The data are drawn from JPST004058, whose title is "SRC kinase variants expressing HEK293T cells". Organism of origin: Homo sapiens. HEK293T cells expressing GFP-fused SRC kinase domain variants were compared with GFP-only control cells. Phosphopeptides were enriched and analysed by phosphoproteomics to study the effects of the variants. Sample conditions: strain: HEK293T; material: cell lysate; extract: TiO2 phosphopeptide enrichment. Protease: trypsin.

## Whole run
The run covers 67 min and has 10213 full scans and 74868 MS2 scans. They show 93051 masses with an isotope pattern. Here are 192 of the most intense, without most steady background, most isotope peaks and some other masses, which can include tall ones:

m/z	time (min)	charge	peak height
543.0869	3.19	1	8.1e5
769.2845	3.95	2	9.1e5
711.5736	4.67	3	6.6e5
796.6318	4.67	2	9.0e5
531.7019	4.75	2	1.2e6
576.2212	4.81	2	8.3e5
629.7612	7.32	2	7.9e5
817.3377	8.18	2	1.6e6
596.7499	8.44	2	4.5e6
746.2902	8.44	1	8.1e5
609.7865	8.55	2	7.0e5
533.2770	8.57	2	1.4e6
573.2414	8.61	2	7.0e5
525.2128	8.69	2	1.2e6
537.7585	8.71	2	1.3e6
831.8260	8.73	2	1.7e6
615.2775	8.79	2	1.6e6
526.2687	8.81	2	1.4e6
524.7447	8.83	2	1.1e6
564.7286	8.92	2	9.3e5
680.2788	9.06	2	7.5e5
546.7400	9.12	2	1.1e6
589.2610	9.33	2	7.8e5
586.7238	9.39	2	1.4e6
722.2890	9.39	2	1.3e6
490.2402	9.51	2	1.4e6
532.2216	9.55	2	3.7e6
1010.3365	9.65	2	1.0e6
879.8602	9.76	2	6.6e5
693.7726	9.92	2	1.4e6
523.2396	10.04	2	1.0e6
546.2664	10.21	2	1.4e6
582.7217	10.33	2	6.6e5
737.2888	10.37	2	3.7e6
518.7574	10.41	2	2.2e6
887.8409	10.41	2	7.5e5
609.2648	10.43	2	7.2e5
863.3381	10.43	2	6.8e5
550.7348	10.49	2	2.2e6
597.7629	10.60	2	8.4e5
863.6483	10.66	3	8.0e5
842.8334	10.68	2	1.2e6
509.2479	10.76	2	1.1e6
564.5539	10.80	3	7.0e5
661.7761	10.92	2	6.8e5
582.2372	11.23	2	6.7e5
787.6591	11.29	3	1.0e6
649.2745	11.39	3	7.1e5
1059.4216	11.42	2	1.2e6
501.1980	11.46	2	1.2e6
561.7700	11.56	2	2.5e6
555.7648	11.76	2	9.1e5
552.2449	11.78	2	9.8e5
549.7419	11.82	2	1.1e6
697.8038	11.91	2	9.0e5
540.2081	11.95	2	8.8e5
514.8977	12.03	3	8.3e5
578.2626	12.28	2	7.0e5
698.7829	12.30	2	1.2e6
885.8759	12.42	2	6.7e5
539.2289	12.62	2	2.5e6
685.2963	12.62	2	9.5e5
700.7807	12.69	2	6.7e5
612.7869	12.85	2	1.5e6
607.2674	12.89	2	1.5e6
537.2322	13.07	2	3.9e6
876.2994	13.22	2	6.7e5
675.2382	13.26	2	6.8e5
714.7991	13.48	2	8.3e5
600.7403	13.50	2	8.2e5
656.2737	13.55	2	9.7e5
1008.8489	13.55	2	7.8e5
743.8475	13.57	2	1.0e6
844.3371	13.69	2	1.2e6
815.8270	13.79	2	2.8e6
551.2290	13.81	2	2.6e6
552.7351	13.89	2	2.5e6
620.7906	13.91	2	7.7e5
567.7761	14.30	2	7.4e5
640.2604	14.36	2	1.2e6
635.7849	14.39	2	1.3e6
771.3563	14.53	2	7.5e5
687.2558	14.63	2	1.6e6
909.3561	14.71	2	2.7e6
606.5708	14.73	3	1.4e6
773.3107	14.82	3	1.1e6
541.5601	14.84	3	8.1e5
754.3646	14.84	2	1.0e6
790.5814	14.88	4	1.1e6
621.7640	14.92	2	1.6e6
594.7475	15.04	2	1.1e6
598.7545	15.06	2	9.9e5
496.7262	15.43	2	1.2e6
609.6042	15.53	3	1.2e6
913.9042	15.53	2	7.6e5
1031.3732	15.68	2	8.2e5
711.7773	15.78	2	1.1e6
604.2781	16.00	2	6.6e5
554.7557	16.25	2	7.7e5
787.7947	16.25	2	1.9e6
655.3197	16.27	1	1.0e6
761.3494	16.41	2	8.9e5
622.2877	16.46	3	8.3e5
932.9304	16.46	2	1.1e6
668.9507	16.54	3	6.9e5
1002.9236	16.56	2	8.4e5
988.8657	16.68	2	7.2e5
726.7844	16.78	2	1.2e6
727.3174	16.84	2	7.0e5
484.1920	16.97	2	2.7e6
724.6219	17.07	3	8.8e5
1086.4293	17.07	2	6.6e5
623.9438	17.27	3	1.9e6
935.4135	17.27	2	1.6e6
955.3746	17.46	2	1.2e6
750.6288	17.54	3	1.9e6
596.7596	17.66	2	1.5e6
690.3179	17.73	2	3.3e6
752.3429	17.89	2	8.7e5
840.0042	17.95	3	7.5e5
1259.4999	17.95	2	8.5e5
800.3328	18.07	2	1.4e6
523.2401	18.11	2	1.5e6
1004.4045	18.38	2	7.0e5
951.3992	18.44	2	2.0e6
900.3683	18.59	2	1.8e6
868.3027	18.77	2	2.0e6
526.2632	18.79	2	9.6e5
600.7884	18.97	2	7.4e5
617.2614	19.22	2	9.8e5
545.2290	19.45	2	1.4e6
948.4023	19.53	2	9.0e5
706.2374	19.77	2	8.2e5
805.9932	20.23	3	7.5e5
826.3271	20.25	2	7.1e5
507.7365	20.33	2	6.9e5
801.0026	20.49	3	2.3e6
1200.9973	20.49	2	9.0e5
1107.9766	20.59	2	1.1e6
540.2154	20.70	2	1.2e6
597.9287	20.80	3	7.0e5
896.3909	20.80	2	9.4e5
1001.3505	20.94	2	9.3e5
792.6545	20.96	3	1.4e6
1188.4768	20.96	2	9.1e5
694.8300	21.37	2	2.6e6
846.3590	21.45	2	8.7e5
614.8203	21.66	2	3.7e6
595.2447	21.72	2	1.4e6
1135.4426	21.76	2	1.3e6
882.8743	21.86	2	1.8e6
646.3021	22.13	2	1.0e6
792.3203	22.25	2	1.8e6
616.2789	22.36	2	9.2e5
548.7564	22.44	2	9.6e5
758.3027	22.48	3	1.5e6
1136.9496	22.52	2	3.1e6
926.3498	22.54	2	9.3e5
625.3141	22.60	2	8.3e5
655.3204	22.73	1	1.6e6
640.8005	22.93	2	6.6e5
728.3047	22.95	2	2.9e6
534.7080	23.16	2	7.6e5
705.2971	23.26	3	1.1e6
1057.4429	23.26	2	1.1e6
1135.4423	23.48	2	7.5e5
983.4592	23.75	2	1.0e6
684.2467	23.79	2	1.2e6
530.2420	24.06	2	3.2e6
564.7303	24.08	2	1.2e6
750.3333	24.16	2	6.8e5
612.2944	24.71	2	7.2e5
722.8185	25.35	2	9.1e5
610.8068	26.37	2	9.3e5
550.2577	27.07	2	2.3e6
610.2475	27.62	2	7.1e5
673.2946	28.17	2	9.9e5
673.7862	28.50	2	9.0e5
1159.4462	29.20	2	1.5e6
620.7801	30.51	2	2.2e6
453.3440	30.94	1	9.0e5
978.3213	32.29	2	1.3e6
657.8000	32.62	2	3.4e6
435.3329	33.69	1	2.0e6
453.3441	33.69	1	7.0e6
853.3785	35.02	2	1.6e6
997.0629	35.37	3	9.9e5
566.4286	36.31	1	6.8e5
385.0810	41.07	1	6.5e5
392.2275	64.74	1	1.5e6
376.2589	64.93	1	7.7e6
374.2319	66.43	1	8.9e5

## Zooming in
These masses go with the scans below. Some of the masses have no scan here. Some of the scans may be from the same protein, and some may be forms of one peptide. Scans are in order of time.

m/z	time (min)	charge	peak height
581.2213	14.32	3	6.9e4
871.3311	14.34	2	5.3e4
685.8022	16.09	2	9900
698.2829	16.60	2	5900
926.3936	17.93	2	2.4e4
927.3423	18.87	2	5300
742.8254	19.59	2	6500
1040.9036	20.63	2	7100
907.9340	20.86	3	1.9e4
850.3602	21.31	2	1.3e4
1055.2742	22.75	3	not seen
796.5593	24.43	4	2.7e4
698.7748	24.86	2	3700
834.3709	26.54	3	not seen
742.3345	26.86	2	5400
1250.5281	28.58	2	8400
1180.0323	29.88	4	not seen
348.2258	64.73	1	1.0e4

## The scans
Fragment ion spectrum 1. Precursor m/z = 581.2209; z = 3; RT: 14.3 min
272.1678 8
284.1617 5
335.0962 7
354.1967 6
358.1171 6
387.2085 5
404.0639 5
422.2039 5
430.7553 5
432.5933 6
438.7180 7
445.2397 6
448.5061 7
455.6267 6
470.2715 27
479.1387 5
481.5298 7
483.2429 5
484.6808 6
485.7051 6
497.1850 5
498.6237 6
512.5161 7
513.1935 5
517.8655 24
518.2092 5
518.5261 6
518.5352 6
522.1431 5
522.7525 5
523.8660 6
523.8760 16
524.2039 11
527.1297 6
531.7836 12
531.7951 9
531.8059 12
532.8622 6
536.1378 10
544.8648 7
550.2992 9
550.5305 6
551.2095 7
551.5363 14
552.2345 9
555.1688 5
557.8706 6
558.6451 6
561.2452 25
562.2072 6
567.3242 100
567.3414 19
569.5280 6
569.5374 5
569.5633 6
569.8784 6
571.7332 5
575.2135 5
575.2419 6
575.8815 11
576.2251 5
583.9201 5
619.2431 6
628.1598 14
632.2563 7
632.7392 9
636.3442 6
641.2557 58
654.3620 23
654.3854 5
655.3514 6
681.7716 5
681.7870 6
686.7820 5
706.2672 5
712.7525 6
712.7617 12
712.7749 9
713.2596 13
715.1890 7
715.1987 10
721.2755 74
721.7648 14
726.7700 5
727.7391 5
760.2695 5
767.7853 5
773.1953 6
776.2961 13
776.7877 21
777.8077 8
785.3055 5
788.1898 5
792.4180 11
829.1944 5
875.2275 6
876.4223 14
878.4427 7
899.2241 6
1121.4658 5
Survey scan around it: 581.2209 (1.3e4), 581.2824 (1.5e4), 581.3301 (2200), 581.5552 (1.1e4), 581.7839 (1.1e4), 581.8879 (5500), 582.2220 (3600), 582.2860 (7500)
Matched peaks: 272.17 = y2 +PR, 470.27 = y4 +PT, 567.32 = y5 +P, 284.16 = y5^2, 654.36 = y6 +S, 878.44 = y8 +SH, 1121.47 = y9 +Y[+79.9663], 561.25 = y9^2, 641.26 = y10^2 +C[+57.0215], 721.28 = y11^2 +C[+57.0215], 785.31 = y12^2 +Q, 523.87 = y12^3, 550.30 = y5-NH3, 636.34 = y6-H2O, 387.21 = y7-H2O^2, 552.23 = y9-H2O^2, 632.26 = y10-H2O^2, 632.74 = y10-NH3^2, 712.76 = y11-NH3^2, 776.30 = y12-H2O^2, 776.79 = y12-NH3^2, 536.14 = b8-NH3^2, 575.21 = precursor-H2O^3, 404.06 = int(C[+57.0215]Y[+79.9663]), 628.16 = int(C[+57.0215]Y[+79.9663]SH), 524.20 = y12^3 M+1, 713.26 = y11-NH3^2 M+1
Top hit: GDQC[+57.0215]C[+57.0215]Y[+79.9663]SHSPPTPR (confidence 0.99)

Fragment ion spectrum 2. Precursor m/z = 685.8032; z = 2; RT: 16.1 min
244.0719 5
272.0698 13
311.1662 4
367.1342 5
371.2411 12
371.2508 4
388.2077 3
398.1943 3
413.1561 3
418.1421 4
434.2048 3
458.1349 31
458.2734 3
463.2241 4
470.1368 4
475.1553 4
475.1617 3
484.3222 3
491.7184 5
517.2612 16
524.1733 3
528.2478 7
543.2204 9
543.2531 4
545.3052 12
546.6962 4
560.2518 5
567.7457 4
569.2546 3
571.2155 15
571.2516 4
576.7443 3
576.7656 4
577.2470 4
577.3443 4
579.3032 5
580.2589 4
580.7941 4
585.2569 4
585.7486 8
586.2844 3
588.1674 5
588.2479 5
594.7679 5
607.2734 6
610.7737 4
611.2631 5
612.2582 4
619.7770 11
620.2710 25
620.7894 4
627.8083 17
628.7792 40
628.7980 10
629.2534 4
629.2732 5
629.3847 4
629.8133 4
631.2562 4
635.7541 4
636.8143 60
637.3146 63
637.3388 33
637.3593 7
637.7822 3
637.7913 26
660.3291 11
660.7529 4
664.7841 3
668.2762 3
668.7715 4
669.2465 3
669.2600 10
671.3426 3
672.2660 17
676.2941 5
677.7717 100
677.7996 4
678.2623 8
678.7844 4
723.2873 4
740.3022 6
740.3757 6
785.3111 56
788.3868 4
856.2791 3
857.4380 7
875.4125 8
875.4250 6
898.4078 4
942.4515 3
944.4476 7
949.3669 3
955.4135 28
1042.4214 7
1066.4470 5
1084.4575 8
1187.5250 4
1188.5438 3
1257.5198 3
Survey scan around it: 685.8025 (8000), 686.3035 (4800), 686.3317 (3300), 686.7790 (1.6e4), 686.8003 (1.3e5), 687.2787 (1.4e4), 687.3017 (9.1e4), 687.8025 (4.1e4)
Matched peaks: 371.24 = y3 +PVR, 458.27 = y4 +S, 545.31 = y5 +S, 660.33 = y6 +D, 788.39 = y7 +Q, 875.43 = y8 +S, 1042.42 = y9 +S[+79.9663], 585.75 = y10^2 +Q, 1257.52 = y11 +S, 629.25 = y11^2, 944.45 = y9-H3PO4, 576.74 = y10-H2O^2, 311.17 = b3-H2O, 636.81 = precursor-H3PO4^2, 577.25 = y10-H2O^2 M+1, 637.31 = precursor-H3PO4^2 M+1
Top hit: LSQS[+79.9663]SQDSSPVR (confidence 0.98)

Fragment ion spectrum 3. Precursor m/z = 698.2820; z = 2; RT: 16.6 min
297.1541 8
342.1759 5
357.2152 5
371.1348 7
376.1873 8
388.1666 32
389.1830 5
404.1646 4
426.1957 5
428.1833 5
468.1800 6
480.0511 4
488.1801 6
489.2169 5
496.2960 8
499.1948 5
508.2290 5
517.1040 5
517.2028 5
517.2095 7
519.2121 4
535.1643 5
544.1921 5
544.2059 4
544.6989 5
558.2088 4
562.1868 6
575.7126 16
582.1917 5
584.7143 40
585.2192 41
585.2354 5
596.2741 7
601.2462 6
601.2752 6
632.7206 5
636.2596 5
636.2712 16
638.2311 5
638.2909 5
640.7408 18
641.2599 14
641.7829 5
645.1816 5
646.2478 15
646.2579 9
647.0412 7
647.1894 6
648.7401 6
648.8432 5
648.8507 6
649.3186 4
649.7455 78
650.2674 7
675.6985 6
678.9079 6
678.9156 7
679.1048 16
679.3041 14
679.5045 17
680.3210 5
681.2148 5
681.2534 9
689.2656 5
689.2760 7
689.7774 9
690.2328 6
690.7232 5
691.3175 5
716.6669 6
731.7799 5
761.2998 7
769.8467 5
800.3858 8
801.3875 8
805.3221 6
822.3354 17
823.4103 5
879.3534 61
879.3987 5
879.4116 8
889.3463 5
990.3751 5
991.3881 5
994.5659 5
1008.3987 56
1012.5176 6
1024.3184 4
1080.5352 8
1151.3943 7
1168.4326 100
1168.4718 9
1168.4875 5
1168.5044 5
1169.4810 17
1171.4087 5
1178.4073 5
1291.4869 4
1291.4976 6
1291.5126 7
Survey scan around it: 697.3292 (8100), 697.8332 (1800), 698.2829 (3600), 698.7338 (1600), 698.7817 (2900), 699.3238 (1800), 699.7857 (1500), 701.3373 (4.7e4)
Matched peaks: 376.19 = y3 +DNK, 636.27 = y5 +EM, 822.34 = y7 +GE, 879.35 = y8 +G, 1008.40 = y9 +E, 1168.43 = y10 +C[+57.0215], 584.71 = y10^2, 641.26 = y11^2 +I, 388.17 = b3 +NIC[+57.0215], 517.21 = b4 +E, 889.35 = b8, 489.22 = y4-H2O, 990.38 = y9-H2O, 1151.39 = y10-NH3, 575.71 = y10-H2O^2, 371.13 = b3-NH3, 499.19 = b4-H2O, 689.28 = precursor-H2O^2, 689.78 = precursor-NH3^2, 585.22 = y10^2 M+1
Top hit: NIC[+57.0215]EGGEEMDNK (confidence 0.99)

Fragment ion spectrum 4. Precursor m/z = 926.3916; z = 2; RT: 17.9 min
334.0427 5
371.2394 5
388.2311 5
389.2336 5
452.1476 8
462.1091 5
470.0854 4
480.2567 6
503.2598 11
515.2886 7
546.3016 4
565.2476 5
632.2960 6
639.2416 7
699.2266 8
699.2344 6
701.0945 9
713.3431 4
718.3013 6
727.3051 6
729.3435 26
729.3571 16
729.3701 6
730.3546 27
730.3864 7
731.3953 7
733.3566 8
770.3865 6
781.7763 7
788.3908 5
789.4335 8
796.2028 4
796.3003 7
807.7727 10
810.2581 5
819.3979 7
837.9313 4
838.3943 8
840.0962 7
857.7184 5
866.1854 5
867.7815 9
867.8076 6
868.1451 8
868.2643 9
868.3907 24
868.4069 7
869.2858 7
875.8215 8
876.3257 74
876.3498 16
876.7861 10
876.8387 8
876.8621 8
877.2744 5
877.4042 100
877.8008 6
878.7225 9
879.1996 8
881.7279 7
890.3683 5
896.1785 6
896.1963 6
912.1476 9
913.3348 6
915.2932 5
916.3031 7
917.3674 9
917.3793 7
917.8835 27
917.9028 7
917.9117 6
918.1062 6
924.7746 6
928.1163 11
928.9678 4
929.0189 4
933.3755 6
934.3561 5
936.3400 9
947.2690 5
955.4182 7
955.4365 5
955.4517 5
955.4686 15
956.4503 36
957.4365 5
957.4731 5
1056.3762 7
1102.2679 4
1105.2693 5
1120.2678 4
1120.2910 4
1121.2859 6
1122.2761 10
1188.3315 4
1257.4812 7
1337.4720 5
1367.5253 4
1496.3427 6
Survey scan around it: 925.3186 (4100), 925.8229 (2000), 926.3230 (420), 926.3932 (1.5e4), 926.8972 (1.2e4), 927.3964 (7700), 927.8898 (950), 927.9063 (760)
Matched peaks: 371.24 = y3 +PVR, 788.39 = y7, 1337.47 = y11, 515.29 = b5, 730.39 = b7 +SQ, 770.39 = y7-H2O, 877.40 = precursor-H3PO4^2, 917.38 = precursor-H2O^2, 917.88 = precursor-NH3^2
Top hit: SSARLSQS[+79.9663]S[+79.9663]QDSSPVR (confidence 0.30); else SSARLSQSS[+79.9663]QDSS[+79.9663]PVR (confidence 0.20); else SSARLSQS[+79.9663]SQDSS[+79.9663]PVR (confidence 0.15); else SSARLSQSS[+79.9663]QDS[+79.9663]SPVR (confidence 0.05)
Positional isomers that this scan does not fully resolve.

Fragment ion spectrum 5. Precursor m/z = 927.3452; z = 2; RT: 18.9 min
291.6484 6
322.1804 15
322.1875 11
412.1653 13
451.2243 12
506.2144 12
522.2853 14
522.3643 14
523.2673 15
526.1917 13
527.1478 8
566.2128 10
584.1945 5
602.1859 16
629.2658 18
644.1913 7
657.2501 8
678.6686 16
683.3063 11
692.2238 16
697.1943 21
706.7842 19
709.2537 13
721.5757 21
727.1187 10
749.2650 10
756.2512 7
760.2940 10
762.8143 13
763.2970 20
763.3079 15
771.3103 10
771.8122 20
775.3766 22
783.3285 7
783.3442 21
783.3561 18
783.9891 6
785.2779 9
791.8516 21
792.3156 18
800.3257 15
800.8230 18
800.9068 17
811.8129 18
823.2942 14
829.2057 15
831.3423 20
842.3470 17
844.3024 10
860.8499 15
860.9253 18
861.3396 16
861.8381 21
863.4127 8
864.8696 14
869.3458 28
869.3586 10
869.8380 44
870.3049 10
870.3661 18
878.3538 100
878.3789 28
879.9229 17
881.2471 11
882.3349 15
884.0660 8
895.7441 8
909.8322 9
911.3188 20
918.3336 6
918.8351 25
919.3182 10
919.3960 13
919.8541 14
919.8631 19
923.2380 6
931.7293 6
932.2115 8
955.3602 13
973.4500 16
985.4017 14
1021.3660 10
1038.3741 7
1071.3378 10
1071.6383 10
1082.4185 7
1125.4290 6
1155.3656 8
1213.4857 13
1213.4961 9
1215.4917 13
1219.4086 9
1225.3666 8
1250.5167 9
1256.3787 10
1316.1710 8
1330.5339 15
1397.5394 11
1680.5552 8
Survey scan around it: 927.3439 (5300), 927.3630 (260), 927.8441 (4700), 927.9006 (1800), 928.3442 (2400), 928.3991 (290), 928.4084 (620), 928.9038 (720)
Matched peaks: 322.19 = y2 +FR, 451.22 = y3 +E, 783.34 = y6 +TC[+57.0215]A, 985.40 = y8 +SD, 1213.49 = y10 +NN, 771.81 = y13^2 +QSN, 800.33 = y14^2 +G, 527.15 = b5, 1071.34 = b10, 1082.42 = y9-NH3, 1397.54 = y12-NH3, 762.81 = y13-H2O^2, 763.30 = y13-NH3^2, 657.25 = b7-H3PO4, 1155.37 = b11-NH3, 878.35 = precursor-H3PO4^2, 918.33 = precursor-H2O^2, 918.84 = precursor-NH3^2, 800.82 = y14^2 M+1
Top hit: S[+79.9663]SGQSNNNSDTC[+57.0215]AEFR (confidence 0.45); else SS[+79.9663]GQSNNNSDTC[+57.0215]AEFR (confidence 0.40); else SSGQS[+79.9663]NNNSDTC[+57.0215]AEFR (confidence 0.10)
Positional isomers that this scan does not fully resolve.

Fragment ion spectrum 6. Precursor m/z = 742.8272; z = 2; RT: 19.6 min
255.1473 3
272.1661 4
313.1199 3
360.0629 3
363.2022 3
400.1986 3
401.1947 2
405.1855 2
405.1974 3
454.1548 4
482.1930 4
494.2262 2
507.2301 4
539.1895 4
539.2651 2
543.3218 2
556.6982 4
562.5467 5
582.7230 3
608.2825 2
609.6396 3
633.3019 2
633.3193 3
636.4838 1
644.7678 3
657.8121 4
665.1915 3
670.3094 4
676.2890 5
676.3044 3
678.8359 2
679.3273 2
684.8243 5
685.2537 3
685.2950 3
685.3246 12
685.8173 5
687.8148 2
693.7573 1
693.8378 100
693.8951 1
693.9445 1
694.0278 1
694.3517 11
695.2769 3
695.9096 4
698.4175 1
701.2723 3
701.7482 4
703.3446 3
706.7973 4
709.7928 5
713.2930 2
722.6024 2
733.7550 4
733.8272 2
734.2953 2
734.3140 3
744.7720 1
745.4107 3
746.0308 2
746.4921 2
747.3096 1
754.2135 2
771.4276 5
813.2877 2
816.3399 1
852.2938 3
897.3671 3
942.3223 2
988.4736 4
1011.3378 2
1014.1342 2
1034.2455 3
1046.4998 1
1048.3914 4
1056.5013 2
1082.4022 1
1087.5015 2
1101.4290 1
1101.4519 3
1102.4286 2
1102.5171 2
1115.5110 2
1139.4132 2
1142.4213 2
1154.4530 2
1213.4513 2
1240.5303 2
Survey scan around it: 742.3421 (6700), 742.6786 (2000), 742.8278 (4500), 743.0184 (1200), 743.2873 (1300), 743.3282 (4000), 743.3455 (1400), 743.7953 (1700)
Matched peaks: 272.17 = y2 +PR, 543.32 = y5 +SLA, 494.23 = y9^2, 1154.45 = y10 +S[+79.9663], 813.29 = b7, 942.32 = b8 +E, 1142.42 = b10 +SL, 1213.45 = b11 +A, 255.15 = y2-NH3, 363.20 = y7-H2O^2, 1056.50 = y10-H3PO4, 400.20 = b4-H3PO4, 1011.34 = b9-H2O, 1115.51 = b11-H3PO4, 693.84 = precursor-H3PO4^2, 733.83 = precursor-H2O^2, 734.31 = precursor-NH3^2
Top hit: RSSS[+79.9663]EDAESLAPR (confidence 0.65); else RSS[+79.9663]SEDAESLAPR (confidence 0.15); else RS[+79.9663]SSEDAESLAPR (confidence 0.15)
Positional isomers that this scan does not fully resolve.

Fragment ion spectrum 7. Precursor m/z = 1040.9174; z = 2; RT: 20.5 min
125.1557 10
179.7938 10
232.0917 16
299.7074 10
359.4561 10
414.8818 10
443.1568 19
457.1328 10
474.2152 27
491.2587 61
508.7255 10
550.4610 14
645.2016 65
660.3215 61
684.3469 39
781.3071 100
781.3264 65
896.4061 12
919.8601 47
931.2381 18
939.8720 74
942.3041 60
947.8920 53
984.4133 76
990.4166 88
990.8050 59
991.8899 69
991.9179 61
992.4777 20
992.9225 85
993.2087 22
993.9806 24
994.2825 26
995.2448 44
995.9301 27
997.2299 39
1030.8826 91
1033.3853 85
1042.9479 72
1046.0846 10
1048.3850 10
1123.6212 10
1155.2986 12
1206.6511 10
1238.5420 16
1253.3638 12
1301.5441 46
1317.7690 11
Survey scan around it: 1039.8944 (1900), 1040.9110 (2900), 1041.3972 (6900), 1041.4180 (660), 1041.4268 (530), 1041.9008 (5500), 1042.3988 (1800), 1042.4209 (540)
Matched peaks: 781.31 = y7, 474.22 = b4, 660.32 = b6 +SV, 991.92 = precursor-H3PO4^2
Top hit: DKTESVTS[+79.9663]GPMSPEGSPS[+79.9663]K (confidence 0.15); else DKTESVTSGPMS[+79.9663]PEGSPS[+79.9663]K (confidence 0.15); else DKTESVTS[+79.9663]GPMSPEGS[+79.9663]PSK (confidence 0.10); else DKTESVTSGPMS[+79.9663]PEGS[+79.9663]PSK (confidence 0.05)
Positional isomers that this scan does not fully resolve.

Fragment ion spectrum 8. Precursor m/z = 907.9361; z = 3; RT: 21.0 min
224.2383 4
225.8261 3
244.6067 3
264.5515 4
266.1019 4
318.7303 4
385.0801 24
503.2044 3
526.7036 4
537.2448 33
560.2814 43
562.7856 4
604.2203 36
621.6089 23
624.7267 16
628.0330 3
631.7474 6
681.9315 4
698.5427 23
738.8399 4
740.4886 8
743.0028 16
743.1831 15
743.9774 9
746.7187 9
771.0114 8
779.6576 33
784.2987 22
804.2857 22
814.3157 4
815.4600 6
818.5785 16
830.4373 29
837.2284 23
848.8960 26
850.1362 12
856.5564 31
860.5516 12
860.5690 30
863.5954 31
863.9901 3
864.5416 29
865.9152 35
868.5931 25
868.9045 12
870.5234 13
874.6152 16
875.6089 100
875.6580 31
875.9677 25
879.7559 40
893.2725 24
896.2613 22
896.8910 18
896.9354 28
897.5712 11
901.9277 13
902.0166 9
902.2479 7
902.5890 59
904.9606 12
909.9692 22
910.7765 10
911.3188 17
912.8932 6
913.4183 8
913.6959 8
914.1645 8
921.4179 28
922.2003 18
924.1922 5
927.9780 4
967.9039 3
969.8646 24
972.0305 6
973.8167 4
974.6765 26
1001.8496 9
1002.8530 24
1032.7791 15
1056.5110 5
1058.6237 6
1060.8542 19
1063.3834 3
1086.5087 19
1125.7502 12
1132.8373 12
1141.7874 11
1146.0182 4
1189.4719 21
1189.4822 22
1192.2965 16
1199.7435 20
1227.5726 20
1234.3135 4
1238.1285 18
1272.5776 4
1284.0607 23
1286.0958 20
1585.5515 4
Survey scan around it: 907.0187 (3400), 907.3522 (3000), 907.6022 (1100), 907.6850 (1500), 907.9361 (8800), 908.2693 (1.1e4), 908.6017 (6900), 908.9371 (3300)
Matched peaks: none
Top hit: unassigned

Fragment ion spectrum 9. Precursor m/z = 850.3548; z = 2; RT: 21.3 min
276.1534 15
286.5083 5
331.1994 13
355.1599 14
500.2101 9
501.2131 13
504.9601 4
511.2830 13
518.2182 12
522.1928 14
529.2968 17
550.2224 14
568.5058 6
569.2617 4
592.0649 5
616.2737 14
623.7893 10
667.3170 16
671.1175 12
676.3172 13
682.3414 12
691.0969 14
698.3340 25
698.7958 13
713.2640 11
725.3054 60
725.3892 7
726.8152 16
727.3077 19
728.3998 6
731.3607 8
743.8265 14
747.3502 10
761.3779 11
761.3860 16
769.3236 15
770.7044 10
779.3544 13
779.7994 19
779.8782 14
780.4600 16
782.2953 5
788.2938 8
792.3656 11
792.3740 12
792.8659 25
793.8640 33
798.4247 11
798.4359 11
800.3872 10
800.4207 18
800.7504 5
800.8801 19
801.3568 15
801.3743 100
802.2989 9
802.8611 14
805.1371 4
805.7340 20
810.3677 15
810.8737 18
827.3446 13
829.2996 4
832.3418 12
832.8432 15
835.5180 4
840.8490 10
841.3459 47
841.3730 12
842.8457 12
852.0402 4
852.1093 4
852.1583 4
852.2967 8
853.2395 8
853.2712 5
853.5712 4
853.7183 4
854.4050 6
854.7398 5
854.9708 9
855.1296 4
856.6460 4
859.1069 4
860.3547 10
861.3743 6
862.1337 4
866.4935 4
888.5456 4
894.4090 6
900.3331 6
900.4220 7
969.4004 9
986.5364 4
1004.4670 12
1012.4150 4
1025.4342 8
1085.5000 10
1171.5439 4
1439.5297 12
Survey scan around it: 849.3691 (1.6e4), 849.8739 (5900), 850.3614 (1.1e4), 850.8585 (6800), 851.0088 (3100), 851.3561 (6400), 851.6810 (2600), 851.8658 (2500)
Matched peaks: 331.20 = y3 +SPK, 529.30 = y5 +PT, 1171.54 = y10, 725.31 = y12^2 +PT[+79.9663], 713.26 = b6, 841.35 = b7 +K, 511.28 = y5-H2O, 761.39 = y7-H3PO4, 986.54 = y9-H3PO4, 676.32 = y12-H3PO4^2, 518.22 = b5-H3PO4, 1439.53 = b12-NH3, 801.37 = precursor-H3PO4^2
Top hit: YSPT[+79.9663]SPKYS[+79.9663]PTSPK (confidence 0.50); else YSPTS[+79.9663]PKYS[+79.9663]PTSPK (confidence 0.40)
Positional isomers that this scan does not fully resolve.

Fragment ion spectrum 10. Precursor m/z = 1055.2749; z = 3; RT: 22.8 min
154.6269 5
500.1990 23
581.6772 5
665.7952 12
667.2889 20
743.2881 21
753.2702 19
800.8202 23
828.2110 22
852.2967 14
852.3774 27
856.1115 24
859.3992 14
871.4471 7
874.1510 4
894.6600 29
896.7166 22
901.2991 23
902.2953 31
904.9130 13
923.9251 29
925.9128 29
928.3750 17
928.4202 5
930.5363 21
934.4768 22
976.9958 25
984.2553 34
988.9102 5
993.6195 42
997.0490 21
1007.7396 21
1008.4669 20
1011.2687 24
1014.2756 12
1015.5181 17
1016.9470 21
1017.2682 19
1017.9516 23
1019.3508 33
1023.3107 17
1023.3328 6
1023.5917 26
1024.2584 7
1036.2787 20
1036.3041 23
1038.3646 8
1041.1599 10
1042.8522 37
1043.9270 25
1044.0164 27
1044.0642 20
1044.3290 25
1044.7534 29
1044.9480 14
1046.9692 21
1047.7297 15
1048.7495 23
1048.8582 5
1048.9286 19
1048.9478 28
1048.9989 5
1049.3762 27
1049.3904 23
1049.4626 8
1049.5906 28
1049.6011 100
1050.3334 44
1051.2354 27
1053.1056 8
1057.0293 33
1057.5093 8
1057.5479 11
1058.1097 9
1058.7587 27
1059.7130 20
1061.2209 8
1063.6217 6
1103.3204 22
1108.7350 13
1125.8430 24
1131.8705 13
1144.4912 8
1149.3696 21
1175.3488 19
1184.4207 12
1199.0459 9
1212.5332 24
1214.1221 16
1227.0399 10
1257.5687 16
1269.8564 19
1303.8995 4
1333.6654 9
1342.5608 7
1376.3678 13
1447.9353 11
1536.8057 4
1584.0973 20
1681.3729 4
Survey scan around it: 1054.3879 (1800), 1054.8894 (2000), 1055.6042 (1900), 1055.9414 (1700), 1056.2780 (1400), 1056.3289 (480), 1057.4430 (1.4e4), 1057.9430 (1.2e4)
Matched peaks: none
Top hit: no peptide assigned

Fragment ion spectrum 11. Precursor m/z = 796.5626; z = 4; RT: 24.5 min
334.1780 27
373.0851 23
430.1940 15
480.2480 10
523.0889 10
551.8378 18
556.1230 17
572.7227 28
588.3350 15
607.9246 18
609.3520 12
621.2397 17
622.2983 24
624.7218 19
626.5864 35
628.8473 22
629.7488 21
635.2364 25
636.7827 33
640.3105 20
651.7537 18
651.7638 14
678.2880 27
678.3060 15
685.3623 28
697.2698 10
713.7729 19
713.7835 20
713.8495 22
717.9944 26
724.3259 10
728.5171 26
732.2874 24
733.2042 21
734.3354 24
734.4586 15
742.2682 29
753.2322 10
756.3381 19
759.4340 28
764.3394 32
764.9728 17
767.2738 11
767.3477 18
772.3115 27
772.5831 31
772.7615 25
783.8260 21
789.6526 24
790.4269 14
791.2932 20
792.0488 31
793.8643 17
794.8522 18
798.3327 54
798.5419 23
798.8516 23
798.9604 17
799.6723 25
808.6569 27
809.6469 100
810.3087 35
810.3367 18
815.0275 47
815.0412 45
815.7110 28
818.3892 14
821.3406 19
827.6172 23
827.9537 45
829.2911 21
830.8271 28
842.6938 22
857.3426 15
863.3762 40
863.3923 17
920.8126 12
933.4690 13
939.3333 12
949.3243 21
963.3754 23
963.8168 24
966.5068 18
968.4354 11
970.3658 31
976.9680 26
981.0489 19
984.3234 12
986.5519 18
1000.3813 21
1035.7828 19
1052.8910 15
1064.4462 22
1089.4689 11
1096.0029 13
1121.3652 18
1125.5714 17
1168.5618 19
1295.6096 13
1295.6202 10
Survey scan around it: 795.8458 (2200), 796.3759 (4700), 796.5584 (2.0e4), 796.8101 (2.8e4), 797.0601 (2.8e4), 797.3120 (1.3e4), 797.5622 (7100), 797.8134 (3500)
Matched peaks: none
Top hit: not identified

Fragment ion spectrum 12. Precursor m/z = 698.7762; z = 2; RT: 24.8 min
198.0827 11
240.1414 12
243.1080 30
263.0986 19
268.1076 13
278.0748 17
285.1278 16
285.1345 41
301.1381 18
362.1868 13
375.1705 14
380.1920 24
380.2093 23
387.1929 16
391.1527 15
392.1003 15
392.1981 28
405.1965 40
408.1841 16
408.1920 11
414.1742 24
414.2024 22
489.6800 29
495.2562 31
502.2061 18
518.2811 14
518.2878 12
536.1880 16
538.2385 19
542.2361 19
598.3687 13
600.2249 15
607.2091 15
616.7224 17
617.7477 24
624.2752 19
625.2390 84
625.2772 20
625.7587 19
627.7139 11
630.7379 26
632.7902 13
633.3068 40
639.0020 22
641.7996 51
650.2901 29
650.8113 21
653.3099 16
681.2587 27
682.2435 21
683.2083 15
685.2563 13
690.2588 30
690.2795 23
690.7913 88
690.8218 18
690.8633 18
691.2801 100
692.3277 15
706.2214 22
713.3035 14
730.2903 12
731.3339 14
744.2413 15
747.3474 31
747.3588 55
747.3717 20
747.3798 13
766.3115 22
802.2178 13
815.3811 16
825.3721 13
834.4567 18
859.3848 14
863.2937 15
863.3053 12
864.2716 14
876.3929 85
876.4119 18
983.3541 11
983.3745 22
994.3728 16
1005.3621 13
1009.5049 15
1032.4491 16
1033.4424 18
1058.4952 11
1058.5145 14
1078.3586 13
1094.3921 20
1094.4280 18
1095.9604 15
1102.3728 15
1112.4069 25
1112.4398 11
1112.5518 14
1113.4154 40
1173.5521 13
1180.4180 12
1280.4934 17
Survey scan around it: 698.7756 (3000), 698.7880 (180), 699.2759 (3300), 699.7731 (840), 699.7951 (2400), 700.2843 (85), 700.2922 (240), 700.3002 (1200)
Matched peaks: 392.20 = y3 +NMK, 653.31 = y5 +NF, 983.37 = y7 +SY[+79.9663], 1112.41 = y8 +E, 625.24 = y9^2 +H, 285.13 = b2 +FH, 414.17 = b3 +E, 744.24 = b5 +SY[+79.9663], 1005.36 = b7 +NF, 375.17 = y3-NH3, 1094.39 = y8-H2O, 1102.37 = b8-NH3, 616.72 = b9-H2O^2, 690.26 = precursor-NH3^2
Top hit: FHESY[+79.9663]NFNMK (confidence 0.99)

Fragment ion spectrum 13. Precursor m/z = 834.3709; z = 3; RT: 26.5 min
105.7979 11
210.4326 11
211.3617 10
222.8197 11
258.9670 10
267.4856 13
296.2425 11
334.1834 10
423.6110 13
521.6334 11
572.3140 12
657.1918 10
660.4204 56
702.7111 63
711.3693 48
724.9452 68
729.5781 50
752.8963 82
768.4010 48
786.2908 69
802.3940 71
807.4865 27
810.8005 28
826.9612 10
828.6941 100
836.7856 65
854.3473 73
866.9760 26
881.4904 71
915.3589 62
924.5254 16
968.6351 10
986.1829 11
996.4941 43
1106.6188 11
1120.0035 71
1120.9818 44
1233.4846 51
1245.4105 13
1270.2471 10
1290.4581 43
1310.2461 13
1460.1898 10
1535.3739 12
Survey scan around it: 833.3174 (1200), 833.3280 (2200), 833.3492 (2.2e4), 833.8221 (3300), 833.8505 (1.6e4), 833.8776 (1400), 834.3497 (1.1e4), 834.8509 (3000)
Matched peaks: 711.37 = y6, 768.40 = y7 +G, 996.49 = y9 +DL, 1233.48 = b11, 810.80 = b15^2, 828.69 = precursor-NH3^3
Top hit: VY[+79.9663]ATDDRSSTGGQSDLGYNSLSK (confidence 0.55)

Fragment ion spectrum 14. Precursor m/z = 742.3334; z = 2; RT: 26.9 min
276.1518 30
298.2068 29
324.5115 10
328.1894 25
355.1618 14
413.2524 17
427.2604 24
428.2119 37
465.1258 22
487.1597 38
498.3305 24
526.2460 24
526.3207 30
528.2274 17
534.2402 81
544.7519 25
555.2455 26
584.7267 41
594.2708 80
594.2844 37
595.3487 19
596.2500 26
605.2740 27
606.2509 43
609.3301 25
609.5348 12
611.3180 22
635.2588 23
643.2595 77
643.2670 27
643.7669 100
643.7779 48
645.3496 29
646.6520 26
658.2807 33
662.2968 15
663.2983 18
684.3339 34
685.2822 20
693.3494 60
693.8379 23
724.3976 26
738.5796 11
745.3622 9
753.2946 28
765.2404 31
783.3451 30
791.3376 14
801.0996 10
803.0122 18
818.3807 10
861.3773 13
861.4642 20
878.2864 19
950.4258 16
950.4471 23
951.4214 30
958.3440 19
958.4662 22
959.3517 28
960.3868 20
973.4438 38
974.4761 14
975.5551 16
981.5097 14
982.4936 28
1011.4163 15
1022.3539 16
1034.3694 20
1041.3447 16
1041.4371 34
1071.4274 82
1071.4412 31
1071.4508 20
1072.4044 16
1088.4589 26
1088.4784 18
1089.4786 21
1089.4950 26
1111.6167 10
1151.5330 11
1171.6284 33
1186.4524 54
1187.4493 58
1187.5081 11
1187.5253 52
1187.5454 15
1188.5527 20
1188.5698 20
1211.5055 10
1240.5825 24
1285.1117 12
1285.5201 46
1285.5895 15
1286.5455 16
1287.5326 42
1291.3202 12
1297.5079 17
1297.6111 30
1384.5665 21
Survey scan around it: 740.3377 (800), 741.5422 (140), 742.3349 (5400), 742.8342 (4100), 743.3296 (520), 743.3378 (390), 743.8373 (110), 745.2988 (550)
Matched peaks: 276.15 = y2 +EK, 534.24 = y4 +EE, 662.30 = y5 +Q, 791.34 = y6 +E, 958.34 = y7 +S[+79.9663], 1071.43 = y8 +L, 1186.45 = y9 +D, 1285.52 = y10 +V, 643.27 = y10^2, 1384.57 = y11 +V, 298.21 = b3 +VVV, 526.32 = b5 +DL, 950.43 = b8 +S[+79.9663]EQ, 973.44 = y8-H3PO4, 1088.48 = y9-H3PO4, 584.73 = y9-H2O^2, 1187.55 = y10-H3PO4, 594.27 = y10-H3PO4^2, 595.35 = b6-H3PO4, 724.40 = b7-H3PO4, 498.33 = a5, 693.35 = precursor-H3PO4^2, 328.19 = int(VDL), 1089.48 = y9-H3PO4 M+1, 1187.45 = y9 M+1, 1188.55 = y10-H3PO4 M+1
Top hit: VVVDLS[+79.9663]EQEEEK (confidence 0.99)

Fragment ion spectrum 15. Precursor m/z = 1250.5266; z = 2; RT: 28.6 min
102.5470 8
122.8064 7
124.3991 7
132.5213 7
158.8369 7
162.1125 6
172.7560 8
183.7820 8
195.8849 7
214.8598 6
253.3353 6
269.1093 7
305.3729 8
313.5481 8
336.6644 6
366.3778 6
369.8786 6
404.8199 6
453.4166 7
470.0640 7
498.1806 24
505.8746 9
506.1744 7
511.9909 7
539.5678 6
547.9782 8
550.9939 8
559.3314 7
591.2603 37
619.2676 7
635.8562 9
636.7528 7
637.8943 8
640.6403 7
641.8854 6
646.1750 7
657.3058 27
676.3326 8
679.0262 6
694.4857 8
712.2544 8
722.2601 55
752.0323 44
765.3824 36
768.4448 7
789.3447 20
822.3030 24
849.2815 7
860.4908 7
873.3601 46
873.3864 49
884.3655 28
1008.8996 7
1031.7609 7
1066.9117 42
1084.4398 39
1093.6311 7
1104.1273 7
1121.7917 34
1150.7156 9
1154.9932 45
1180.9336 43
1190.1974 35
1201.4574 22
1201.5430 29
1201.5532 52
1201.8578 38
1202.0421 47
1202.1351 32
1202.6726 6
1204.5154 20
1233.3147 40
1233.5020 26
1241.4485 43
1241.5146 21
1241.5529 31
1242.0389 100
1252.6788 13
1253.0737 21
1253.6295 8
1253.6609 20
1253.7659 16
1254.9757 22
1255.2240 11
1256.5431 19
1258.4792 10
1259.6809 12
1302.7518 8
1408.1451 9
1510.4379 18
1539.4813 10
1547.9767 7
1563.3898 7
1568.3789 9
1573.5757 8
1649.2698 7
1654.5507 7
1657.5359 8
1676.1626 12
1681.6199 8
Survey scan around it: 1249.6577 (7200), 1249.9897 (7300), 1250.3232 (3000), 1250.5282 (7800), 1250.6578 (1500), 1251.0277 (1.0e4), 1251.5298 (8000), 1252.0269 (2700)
Matched peaks: none
Top hit: no confident match

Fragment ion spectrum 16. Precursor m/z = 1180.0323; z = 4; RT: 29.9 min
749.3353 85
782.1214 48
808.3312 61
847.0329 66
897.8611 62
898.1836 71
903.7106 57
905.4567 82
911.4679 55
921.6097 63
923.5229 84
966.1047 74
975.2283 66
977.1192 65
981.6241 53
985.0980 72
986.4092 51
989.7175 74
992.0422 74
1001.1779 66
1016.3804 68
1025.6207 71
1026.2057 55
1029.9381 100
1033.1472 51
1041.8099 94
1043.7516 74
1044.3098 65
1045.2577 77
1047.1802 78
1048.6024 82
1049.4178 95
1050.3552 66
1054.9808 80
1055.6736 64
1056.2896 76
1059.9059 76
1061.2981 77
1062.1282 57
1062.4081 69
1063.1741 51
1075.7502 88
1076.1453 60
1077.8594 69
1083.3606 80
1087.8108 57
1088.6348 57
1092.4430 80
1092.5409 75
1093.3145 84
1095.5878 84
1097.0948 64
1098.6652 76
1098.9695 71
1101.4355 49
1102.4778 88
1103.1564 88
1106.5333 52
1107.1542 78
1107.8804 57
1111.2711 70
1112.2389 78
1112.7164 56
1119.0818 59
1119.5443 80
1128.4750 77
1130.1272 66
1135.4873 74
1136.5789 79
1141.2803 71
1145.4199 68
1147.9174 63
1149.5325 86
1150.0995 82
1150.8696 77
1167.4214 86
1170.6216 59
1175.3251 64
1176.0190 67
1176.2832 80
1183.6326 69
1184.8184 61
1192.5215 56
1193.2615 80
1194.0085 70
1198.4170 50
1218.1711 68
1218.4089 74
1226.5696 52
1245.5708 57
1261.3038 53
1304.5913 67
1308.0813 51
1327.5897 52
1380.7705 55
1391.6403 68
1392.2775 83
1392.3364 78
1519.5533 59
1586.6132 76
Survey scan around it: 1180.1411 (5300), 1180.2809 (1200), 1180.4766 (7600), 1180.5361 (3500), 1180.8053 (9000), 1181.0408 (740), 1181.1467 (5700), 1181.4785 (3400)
Matched peaks: none
Top hit: unassigned

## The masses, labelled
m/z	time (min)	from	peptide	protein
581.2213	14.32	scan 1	GDQC[+57.0215]C[+57.0215]Y[+79.9663]SHSPPTPR	TRMT1
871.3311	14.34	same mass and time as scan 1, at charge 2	GDQC[+57.0215]C[+57.0215]Y[+79.9663]SHSPPTPR	TRMT1
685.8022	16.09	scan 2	LSQS[+79.9663]SQDSSPVR	KAT7
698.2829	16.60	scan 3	NIC[+57.0215]EGGEEMDNK	POLR2A
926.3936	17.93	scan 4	SSARLSQS[+79.9663]S[+79.9663]QDSSPVR (only a guess)	KAT7, if the peptide is right
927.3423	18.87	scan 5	S[+79.9663]SGQSNNNSDTC[+57.0215]AEFR (site uncertain)	ITGB1BP1
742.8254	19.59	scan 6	RSSS[+79.9663]EDAESLAPR (site uncertain)	LARP7
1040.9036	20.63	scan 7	DKTESVTS[+79.9663]GPMSPEGSPS[+79.9663]K (only a guess)	ADD2, if the peptide is right
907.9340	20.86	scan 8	unknown	-
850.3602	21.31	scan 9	YSPT[+79.9663]SPKYS[+79.9663]PTSPK (site uncertain)	POLR2A
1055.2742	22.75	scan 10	unknown	-
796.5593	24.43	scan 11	unknown	-
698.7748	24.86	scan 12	FHESY[+79.9663]NFNMK	KAT7
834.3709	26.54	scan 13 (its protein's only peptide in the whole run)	VY[+79.9663]ATDDRSSTGGQSDLGYNSLSK (uncertain)	DENND4A, if the peptide is right (rests on one peptide)
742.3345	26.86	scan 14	VVVDLS[+79.9663]EQEEEK	TRMT1
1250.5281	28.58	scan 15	unknown	-
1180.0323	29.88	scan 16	unknown	-
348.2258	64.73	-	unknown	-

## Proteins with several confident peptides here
- Scans 1 and 14: 2 peptides of tRNA (guanine(26)-N(2))-dimethyltransferase (TRMT1, Q9NXH9). These scans cover residues 115-126 and 617-630 of its 659 residues.
- Scans 2 and 12: 2 peptides of Histone acetyltransferase KAT7 (KAT7, O95251). These scans cover residues 49-60 and 175-184 of its 611 residues. Scan 4 may belong here too.
- Scans 3 and 9: 2 peptides of DNA-directed RNA polymerase II subunit RPB1 (POLR2A, P24928). These scans cover residues 152-163 and 1860-1873 of its 1970 residues.